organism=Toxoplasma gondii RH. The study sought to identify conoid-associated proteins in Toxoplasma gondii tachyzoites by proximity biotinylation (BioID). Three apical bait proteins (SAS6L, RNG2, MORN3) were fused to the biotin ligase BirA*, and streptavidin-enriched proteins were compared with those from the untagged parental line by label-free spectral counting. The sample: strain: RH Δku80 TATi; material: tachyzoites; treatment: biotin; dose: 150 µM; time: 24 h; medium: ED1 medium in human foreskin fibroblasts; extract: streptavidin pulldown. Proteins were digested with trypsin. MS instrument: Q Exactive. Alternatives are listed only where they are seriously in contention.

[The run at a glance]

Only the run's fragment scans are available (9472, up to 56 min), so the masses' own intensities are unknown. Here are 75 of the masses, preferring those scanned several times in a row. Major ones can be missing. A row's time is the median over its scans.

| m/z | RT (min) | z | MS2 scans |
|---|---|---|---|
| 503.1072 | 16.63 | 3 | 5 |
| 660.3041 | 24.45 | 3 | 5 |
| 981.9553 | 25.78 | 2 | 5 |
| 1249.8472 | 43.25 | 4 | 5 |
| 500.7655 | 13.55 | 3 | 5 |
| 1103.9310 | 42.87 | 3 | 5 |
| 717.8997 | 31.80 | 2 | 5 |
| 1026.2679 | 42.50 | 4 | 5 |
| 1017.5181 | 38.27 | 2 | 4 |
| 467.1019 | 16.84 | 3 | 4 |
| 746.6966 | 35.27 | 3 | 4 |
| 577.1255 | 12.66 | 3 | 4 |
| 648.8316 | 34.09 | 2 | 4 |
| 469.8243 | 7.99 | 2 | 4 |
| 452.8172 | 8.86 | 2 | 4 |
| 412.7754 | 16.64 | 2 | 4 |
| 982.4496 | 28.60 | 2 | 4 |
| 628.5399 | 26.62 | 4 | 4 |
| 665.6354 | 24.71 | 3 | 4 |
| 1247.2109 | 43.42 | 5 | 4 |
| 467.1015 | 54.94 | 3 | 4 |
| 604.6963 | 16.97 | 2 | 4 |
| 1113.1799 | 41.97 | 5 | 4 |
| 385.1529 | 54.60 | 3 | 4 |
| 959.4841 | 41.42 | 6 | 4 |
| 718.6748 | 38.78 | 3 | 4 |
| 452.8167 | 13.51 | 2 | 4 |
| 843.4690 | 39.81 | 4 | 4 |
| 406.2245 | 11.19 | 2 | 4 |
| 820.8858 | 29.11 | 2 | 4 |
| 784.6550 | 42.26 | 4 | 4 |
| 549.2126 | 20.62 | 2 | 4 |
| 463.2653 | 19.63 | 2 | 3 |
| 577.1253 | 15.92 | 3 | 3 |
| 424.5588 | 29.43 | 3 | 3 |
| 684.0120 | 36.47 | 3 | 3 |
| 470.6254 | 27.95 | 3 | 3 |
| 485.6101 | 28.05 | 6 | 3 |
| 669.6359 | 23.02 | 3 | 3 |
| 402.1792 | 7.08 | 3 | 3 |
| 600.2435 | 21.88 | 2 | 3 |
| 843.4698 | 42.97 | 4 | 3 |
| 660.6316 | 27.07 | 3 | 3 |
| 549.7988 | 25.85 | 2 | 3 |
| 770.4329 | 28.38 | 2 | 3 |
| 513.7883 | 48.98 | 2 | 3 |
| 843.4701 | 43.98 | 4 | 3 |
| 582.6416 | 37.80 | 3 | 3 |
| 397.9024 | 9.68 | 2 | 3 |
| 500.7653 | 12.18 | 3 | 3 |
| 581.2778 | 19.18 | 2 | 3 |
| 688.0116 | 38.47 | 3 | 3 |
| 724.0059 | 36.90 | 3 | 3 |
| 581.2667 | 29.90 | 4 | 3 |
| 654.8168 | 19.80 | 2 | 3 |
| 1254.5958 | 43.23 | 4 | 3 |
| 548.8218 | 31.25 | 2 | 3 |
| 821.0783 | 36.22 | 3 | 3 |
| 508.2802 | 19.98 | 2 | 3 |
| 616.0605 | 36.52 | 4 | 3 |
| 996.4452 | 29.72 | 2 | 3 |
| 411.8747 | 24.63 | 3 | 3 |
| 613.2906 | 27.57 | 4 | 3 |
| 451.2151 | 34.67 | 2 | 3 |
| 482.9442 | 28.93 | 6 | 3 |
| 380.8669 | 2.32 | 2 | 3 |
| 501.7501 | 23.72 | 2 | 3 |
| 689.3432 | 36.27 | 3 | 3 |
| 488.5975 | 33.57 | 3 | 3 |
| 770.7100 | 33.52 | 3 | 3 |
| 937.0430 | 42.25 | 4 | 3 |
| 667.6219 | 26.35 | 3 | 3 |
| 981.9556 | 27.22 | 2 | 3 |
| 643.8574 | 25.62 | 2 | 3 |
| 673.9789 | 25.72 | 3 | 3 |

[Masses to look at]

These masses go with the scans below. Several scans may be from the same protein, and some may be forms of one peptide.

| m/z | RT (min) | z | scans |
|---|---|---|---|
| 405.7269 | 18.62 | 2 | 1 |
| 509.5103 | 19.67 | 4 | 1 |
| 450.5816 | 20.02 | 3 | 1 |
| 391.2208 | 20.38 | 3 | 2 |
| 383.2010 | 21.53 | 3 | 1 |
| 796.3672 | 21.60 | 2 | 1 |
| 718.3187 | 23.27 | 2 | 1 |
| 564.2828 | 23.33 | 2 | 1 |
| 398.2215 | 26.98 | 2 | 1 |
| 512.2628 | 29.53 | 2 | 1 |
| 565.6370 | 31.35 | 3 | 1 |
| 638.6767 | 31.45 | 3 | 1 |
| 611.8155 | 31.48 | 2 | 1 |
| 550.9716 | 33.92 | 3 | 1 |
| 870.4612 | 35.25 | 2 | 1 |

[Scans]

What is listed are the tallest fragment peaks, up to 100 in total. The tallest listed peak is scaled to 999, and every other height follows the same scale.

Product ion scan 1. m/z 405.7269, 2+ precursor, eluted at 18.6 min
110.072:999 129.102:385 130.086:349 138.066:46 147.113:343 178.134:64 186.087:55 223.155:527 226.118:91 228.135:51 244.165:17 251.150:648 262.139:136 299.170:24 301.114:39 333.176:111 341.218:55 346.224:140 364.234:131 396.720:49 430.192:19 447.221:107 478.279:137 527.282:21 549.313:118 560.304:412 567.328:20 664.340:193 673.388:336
Identified fragments:
m/z 110.072: imm. H
m/z 251.150: b2
m/z 223.155: a2
m/z 560.304: y5
m/z 129.102: y1-18
m/z 130.086: y1-17
m/z 147.113: y1
m/z 673.388: y6
m/z 664.340: b6
m/z 346.224: b3-18
m/z 478.279: b4
m/z 262.139: y2
m/z 364.234: b3
m/z 549.313: b5
m/z 333.176: y3
m/z 447.221: y4
m/z 186.087: internal NA
m/z 341.218: internal LIN
m/z 228.135: internal IN
m/z 396.720: precursor-18^2
m/z 301.114: internal NAD
m/z 299.170: internal INA
m/z 430.192: y4-17
Shortlist:
- HLINADK | confident

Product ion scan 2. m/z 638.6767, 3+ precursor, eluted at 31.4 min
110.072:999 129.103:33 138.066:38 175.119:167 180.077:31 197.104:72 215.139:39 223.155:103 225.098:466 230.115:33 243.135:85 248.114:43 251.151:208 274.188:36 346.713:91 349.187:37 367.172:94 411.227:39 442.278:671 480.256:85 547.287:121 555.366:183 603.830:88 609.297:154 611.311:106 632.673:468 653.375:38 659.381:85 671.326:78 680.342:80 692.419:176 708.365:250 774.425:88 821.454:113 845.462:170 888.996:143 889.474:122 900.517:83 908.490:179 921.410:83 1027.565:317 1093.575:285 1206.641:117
Identified fragments:
m/z 110.072: imm. H
m/z 442.278: y4
m/z 632.673: precursor-18^3
m/z 225.098: b2
m/z 1093.575: b11
m/z 708.365: b7
m/z 251.151: internal HL
m/z 555.366: y5
m/z 908.490: y8
m/z 692.419: y6
m/z 845.462: y16^2
m/z 175.119: y1
m/z 609.297: b6
m/z 888.996: y17^2
m/z 547.287: b11^2
m/z 1206.641: y11
m/z 821.454: b8
m/z 223.155: internal HL-28
m/z 367.172: b4
m/z 346.713: y6^2
m/z 774.425: y14^2
m/z 603.830: y11^2
m/z 243.135: internal LE
m/z 480.256: b5
m/z 680.342: b13^2
m/z 671.326: b13-18^2
m/z 197.104: a2
m/z 215.139: internal LE-28
m/z 411.227: b8^2
m/z 653.375: y12^2
m/z 230.115: internal SAA
Shortlist:
- HSAALEVLGQSEHLPGLR | confident

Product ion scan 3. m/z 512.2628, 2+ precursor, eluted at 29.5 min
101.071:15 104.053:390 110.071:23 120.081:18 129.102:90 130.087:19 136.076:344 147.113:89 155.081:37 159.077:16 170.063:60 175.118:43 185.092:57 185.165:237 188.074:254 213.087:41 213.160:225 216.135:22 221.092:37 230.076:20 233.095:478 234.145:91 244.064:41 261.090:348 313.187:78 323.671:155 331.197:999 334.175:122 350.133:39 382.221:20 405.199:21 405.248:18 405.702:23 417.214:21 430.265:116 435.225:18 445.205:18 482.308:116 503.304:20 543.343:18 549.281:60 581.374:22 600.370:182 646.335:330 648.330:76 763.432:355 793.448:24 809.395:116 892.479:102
Identified fragments:
m/z 331.197: y3
m/z 233.095: a2
m/z 104.053: imm. M
m/z 763.432: y7
m/z 261.090: b2
m/z 136.076: imm. Y
m/z 185.165: internal LV-28
m/z 213.160: internal LV
m/z 600.370: y6
m/z 334.175: internal YGL
m/z 430.265: y4
m/z 892.479: y8
m/z 234.145: y2
m/z 129.102: y1-18
m/z 147.113: y1
m/z 313.187: y3-18
m/z 185.092: internal PS
m/z 350.133: internal EYG
m/z 221.092: internal YG
m/z 216.135: y2-18
m/z 382.221: y7^2
m/z 130.087: y1-17
Shortlist:
- MEYGLVPSK | confident

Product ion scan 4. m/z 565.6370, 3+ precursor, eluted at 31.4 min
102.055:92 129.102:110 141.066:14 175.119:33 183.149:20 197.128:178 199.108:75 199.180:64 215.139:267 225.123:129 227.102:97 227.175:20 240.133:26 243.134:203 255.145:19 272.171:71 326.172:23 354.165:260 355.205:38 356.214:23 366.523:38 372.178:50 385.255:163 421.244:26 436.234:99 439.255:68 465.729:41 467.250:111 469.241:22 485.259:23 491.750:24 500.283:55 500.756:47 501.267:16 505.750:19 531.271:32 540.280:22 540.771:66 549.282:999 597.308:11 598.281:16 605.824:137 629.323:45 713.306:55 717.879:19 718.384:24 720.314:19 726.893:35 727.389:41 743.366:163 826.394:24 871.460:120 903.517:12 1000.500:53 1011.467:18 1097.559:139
Identified fragments:
m/z 549.282: y9^2
m/z 215.139: a2
m/z 354.165: b3-18
m/z 243.134: b2
m/z 743.366: y6
m/z 385.255: y3
m/z 1097.559: y9
m/z 605.824: y10^2
m/z 225.123: b2-18
m/z 871.460: y7
m/z 467.250: b4-18
m/z 436.234: y7^2
m/z 227.102: internal PE
m/z 102.055: a1
m/z 199.108: internal PE-28
m/z 272.171: y2
m/z 540.771: y9-17^2
m/z 199.180: internal LI-28
m/z 500.283: y4
m/z 713.306: internal PEKNED
m/z 1000.500: y8
m/z 372.178: b3
m/z 500.756: y8^2
m/z 629.323: y5
m/z 727.389: y12^2 M+1
m/z 726.893: y12^2
m/z 175.119: y1
m/z 491.750: y8-18^2
m/z 718.384: y12-18^2 M+1
m/z 326.172: internal DLP
m/z 485.259: b4
m/z 469.241: internal PEKN
m/z 540.280: y9-18^2
m/z 227.175: internal LI
m/z 717.879: y12-18^2
m/z 255.145: y2-17
m/z 598.281: internal PEKNE
m/z 597.308: y10-17^2
Shortlist:
- ELELIPEKNEDLPR | confident

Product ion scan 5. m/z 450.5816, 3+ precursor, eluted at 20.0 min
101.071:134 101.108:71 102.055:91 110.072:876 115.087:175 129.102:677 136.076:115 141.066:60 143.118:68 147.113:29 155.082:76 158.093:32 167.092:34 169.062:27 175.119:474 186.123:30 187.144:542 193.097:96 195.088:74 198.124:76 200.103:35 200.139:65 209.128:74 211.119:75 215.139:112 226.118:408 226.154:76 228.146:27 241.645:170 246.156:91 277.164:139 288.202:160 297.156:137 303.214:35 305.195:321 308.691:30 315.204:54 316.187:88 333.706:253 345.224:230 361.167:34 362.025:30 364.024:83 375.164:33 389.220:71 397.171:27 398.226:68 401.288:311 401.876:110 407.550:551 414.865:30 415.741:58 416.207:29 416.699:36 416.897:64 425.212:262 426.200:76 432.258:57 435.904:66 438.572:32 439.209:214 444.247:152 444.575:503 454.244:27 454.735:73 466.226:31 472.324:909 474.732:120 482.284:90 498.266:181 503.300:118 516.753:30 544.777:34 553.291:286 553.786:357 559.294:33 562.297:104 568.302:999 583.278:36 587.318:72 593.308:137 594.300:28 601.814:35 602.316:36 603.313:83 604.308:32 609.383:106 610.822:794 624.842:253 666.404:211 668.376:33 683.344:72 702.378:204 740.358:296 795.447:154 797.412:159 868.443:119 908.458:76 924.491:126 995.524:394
Identified fragments:
m/z 568.302: y10^2
m/z 110.072: imm. H
m/z 187.144: a2
m/z 444.575: precursor-18^3
m/z 175.119: y1
m/z 624.842: y11^2
m/z 345.224: y3
m/z 241.645: y4^2
m/z 797.412: b7
m/z 277.164: y5^2
m/z 868.443: b8
m/z 215.139: b2
m/z 102.055: imm. E
m/z 246.156: y2
m/z 482.284: y4
m/z 908.458: y8
m/z 454.735: y8^2
m/z 416.897: y11^3
m/z 668.376: b6
m/z 559.294: y10-18^2
m/z 158.093: y1-17
m/z 228.146: y2-18
m/z 454.244: internal ARPE
Shortlist:
- TLARPEEAHVAR | confident
Looks chimeric with: KPQAEEGHALLR, charge 3, m/z 450.25; its peaks: b2 226.154, y2 288.202, y3 401.288, y4 472.324, y5 609.383, y6 666.404, b7 740.358, y7 795.447, y8 924.491, y9 995.524

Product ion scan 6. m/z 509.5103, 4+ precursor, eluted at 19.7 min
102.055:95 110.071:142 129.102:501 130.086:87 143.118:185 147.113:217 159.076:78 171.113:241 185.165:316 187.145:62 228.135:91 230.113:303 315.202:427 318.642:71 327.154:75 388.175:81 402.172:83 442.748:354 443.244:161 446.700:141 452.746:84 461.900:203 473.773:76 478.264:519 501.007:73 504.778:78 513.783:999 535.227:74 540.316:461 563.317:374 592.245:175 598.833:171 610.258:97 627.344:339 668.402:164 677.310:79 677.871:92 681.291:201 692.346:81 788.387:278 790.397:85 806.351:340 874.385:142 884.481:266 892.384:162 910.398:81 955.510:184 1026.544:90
Identified fragments:
m/z 513.783: y10^2
m/z 478.264: y9^2
m/z 129.102: y1-18
m/z 540.316: y5
m/z 315.202: y3
m/z 563.317: y11^2
m/z 442.748: y8^2
m/z 627.344: y13^2
m/z 230.113: internal GAT
m/z 884.481: y8
m/z 171.113: internal AV
m/z 147.113: y1
m/z 681.291: b7
m/z 143.118: internal AV-28
m/z 955.510: y9
m/z 592.245: b6-18
m/z 598.833: y12^2
m/z 668.402: y6
m/z 892.384: b10-18
m/z 110.071: imm. H
m/z 446.700: b10-18^2
m/z 610.258: b6
m/z 102.055: a1
m/z 677.871: y14^2
m/z 228.135: internal GAV
m/z 1026.544: y10
m/z 130.086: y1-17
m/z 910.398: b10
m/z 504.778: y10-18^2
m/z 159.076: internal TG
m/z 535.227: b5-18
Shortlist:
- ETHGQGATGAVAASEKPQPAK | confident

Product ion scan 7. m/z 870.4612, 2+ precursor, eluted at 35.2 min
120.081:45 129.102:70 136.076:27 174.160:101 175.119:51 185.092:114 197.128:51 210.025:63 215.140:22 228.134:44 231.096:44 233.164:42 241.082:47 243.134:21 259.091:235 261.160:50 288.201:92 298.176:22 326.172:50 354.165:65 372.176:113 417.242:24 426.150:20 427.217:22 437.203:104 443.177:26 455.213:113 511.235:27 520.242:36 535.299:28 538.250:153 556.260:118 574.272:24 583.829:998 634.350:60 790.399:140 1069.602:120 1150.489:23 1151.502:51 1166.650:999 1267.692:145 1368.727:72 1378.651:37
Identified fragments:
m/z 1166.650: y10
m/z 583.829: y10^2
m/z 259.091: b2
m/z 1267.692: y11
m/z 1069.602: y9
m/z 556.260: b5-18
m/z 372.176: b3
m/z 455.213: b4-18
m/z 288.201: y2
m/z 1368.727: y12
m/z 354.165: b3-18
m/z 634.350: y11^2
m/z 175.119: y1
m/z 197.128: internal LT-18
m/z 241.082: b2-18
m/z 231.096: a2
m/z 535.299: y9^2
m/z 574.272: b5
m/z 417.242: y3
m/z 215.140: internal LT
m/z 243.134: internal EL
Shortlist:
- EELTTPPQNSILELR | confident

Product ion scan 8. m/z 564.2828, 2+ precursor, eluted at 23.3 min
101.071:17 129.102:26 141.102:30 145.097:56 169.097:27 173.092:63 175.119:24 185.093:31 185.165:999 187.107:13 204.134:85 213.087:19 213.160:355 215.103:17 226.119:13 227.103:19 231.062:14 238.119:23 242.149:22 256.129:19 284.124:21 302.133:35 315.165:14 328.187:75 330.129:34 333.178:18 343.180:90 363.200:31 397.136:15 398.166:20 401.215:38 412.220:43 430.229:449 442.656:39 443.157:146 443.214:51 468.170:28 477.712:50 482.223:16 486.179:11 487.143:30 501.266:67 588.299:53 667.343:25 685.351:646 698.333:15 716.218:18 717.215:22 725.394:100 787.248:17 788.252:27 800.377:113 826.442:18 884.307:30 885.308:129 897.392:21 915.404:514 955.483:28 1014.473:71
Identified fragments:
m/z 185.165: a2
m/z 685.351: y7
m/z 915.404: y9
m/z 430.229: y4
m/z 213.160: b2
m/z 800.377: y8
m/z 343.180: y7^2
m/z 204.134: y2
m/z 328.187: b3
m/z 1014.473: y10
m/z 501.266: y5
m/z 588.299: y6
m/z 443.214: b4
m/z 412.220: y4-18
m/z 330.129: internal VDD
m/z 185.093: internal PS
m/z 141.102: internal AP-28
m/z 169.097: internal AP
m/z 129.102: y1-18
m/z 667.343: y7-18
m/z 238.119: internal PSA-18
m/z 284.124: internal PEG
m/z 897.392: y9-18
m/z 256.129: internal PSA
m/z 213.087: internal DP
m/z 227.103: internal PE
m/z 333.178: y3
m/z 215.103: internal VD
m/z 482.223: internal PSAPE
m/z 698.333: b7
m/z 315.165: y3-18
m/z 231.062: internal DD
m/z 187.107: y2-17
Shortlist:
- LVDDPSAPEGK | confident

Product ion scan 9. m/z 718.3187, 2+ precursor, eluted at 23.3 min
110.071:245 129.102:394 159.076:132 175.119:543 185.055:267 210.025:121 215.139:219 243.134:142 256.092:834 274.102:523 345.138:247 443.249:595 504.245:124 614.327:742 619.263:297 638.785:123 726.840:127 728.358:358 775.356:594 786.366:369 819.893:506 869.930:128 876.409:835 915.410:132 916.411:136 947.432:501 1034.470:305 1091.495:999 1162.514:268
Identified fragments:
m/z 1091.495: y11
m/z 876.409: y8
m/z 256.092: b3-18
m/z 775.356: y7
m/z 175.119: y1
m/z 274.102: b3
m/z 947.432: y9
m/z 1034.470: y10
m/z 619.263: y5
m/z 1162.514: y12
m/z 185.055: b2-18
m/z 345.138: b4
m/z 159.076: internal SA
m/z 504.245: y4
Shortlist:
- DSAAGSATGVDEAER | confident

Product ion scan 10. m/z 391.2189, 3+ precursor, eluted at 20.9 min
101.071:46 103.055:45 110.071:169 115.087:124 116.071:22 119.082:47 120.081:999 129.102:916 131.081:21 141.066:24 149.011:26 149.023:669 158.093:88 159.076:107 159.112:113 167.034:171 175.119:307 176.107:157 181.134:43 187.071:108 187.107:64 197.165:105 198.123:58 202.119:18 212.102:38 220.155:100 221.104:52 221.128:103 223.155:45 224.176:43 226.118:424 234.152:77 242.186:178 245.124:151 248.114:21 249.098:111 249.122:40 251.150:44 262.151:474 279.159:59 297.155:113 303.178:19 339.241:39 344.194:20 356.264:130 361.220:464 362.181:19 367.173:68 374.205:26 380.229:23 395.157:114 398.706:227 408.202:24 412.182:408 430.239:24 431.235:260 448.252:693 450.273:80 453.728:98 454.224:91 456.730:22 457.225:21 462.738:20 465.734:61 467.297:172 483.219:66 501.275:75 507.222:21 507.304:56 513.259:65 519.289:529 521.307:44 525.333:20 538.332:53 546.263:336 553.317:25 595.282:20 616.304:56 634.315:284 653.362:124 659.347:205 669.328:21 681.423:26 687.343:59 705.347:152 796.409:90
Identified fragments:
m/z 448.252: y4
m/z 519.289: y5
m/z 262.151: y2
m/z 361.220: y3
m/z 412.182: internal PQAD
m/z 175.119: y1
m/z 634.315: y6
m/z 242.186: b2
m/z 467.297: b4
m/z 705.347: y7
m/z 245.124: y2-17
m/z 653.362: b6
m/z 297.155: internal PQA
m/z 158.093: y1-17
m/z 450.273: b4-17
m/z 234.152: b4^2
m/z 501.275: y5-18
m/z 483.219: internal PQADA
m/z 465.734: y9^2
m/z 687.343: y7-18
m/z 616.304: y6-18
m/z 538.332: b5
m/z 101.071: imm. Q
m/z 521.307: b5-17
m/z 224.176: b2-18
m/z 339.241: b3
m/z 408.202: y8-18^2
m/z 430.239: y4-18
m/z 456.730: y9-18^2
m/z 457.225: y9-17^2
m/z 344.194: y3-17
Shortlist:
- KIPQADASVSR | confident

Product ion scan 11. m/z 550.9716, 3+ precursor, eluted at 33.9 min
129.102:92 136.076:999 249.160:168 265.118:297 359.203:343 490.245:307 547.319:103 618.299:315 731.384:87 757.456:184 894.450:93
Identified fragments:
m/z 136.076: imm. Y
m/z 359.203: y3
m/z 618.299: y5
m/z 490.245: y4
m/z 757.456: b7
m/z 547.319: b5
m/z 894.450: y7
m/z 731.384: y6
Shortlist:
- KFLGTPIYLQMPSR | probable

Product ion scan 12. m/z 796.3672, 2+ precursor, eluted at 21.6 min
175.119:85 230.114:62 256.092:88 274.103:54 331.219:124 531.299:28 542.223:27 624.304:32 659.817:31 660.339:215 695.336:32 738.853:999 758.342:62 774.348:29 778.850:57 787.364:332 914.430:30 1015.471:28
Relative to scan 9, this peptide measures about 156.10 Da heavier. Recurring here: that scan's b3 and y1. Shifted by that mass: scan 9's y4 to 660.339 (y5 here).
Identified fragments:
m/z 738.853: y15^2
m/z 787.364: precursor-18^2
m/z 660.339: y5
m/z 331.219: y2
m/z 256.092: b3-18
m/z 175.119: y1
m/z 230.114: internal SAA
m/z 758.342: y6-17
m/z 274.103: b3
m/z 624.304: y12^2
m/z 695.336: y14^2
m/z 659.817: y13^2
m/z 914.430: y8-17
m/z 531.299: y4
m/z 1015.471: y9-17
m/z 542.223: b7-18
Shortlist:
- DSAAGSATGVDEAERR | confident

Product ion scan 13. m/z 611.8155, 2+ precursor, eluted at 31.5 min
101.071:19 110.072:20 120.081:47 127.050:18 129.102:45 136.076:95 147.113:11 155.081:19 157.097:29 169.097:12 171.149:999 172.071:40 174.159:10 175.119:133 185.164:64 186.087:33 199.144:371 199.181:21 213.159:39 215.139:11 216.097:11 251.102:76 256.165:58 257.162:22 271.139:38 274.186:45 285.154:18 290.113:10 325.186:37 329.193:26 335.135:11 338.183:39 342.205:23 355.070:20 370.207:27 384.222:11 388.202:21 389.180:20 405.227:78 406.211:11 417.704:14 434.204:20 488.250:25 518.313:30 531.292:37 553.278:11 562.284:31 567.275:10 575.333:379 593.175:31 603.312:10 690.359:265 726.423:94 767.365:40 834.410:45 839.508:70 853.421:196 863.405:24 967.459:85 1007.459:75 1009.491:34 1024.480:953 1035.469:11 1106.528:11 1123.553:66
Identified fragments:
m/z 171.149: a2
m/z 1024.480: y9
m/z 575.333: y5
m/z 199.144: b2
m/z 690.359: y6
m/z 853.421: y7
m/z 175.119: y1
m/z 136.076: imm. Y
m/z 967.459: y8
m/z 405.227: y3
m/z 1007.459: y9-17
m/z 1123.553: y10
m/z 256.165: b3
m/z 129.102: internal VG-28
m/z 274.186: y2
m/z 172.071: internal GN
m/z 271.139: internal VGN
m/z 562.284: y10^2
m/z 518.313: y4
m/z 157.097: internal VG
m/z 370.207: b4
m/z 257.162: y2-17
m/z 388.202: y3-17
m/z 434.204: internal VGNY
m/z 335.135: internal GNY
m/z 1106.528: y10-17
m/z 553.278: y10-18^2
Shortlist:
- VVGNYDGLMVR | confident

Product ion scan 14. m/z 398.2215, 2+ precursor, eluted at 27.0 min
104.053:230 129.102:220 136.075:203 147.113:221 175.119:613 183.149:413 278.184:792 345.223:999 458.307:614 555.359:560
Identified fragments:
m/z 345.223: y3
m/z 278.184: y5^2
m/z 458.307: y4
m/z 175.119: y1
m/z 555.359: y5
Shortlist:
- [Gln->pyro-Glu]-QEPLGIR | confident

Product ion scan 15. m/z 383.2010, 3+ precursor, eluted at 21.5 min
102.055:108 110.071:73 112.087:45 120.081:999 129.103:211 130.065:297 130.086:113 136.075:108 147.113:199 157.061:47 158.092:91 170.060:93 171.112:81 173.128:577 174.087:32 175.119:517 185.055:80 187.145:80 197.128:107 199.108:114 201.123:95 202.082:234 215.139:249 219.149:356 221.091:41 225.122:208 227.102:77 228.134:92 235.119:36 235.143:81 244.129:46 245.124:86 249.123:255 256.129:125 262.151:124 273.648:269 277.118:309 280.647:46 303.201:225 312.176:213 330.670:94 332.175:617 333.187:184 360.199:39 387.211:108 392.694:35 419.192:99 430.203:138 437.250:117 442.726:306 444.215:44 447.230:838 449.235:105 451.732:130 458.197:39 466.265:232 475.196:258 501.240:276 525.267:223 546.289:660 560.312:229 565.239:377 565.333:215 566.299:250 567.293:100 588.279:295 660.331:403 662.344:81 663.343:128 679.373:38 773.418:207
Identified fragments:
m/z 447.230: y4
m/z 175.119: y1
m/z 588.279: b5
m/z 501.240: y9-18^2
m/z 475.196: b4
m/z 560.312: y5
m/z 333.187: y3
m/z 430.203: y4-17
m/z 262.151: y2
m/z 158.092: y1-17
m/z 245.124: y2-17
m/z 227.102: b2-17
m/z 244.129: b2
m/z 112.087: imm. R-17
Shortlist:
- KDAC[Carbamidomethyl]IINASR | confident

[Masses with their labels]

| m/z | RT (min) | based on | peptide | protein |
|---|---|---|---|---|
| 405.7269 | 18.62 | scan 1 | HLINADK | D-3-phosphoglycerate dehydrogenase (B9PNE7) |
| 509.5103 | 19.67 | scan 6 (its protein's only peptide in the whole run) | ETHGQGATGAVAASEKPQPAK | Putative Superkiller viralicidic activity 2 family 2 (B9QGC5) (rests on one peptide) |
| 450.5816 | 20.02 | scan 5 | TLARPEEAHVAR | Uncharacterized protein (A0A7J6JX58) |
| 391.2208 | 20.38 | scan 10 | KIPQADASVSR | D-3-phosphoglycerate dehydrogenase (B9PNE7) |
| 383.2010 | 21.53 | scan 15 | KDAC[Carbamidomethyl]IINASR | D-3-phosphoglycerate dehydrogenase (B9PNE7) |
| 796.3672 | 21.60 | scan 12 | DSAAGSATGVDEAERR | Uncharacterized protein (A0A7J6JX58) |
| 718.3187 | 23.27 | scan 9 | DSAAGSATGVDEAER | Uncharacterized protein (A0A7J6JX58) |
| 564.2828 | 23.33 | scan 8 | LVDDPSAPEGK | D-3-phosphoglycerate dehydrogenase (B9PNE7) |
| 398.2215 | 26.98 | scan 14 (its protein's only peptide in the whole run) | [Gln->pyro-Glu]-QEPLGIR | Uncharacterized protein (B9Q6Q4) (rests on one peptide) |
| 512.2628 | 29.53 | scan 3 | MEYGLVPSK | Uncharacterized protein (A0A7J6JX58) |
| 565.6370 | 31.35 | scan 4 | ELELIPEKNEDLPR | Uncharacterized protein (A0A7J6JX58) |
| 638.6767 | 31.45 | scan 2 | HSAALEVLGQSEHLPGLR | Uncharacterized protein (A0A7J6JX58) |
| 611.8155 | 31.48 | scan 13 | VVGNYDGLMVR | D-3-phosphoglycerate dehydrogenase (B9PNE7) |
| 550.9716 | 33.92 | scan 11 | KFLGTPIYLQMPSR | D-3-phosphoglycerate dehydrogenase (B9PNE7) |
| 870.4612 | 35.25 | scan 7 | EELTTPPQNSILELR | D-3-phosphoglycerate dehydrogenase (B9PNE7) |

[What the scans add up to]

- Scans 1, 7, 8, 10, 11, 13 and 15: 7 peptides of D-3-phosphoglycerate dehydrogenase (BN1205_091750, B9PNE7). These scans cover residues 52-62, 128-138, 223-229, 235-244, 419-433, 457-470 and 549-559 of its 604 residues.
- Scans 2, 3, 4, 5, 9 and 12: 6 peptides of Uncharacterized protein (TGRH88_050710, A0A7J6JX58). These scans cover residues 4178-4191, 4246-4263, 4306-4314, 4358-4369 and 4452-4467 of its 4497 residues.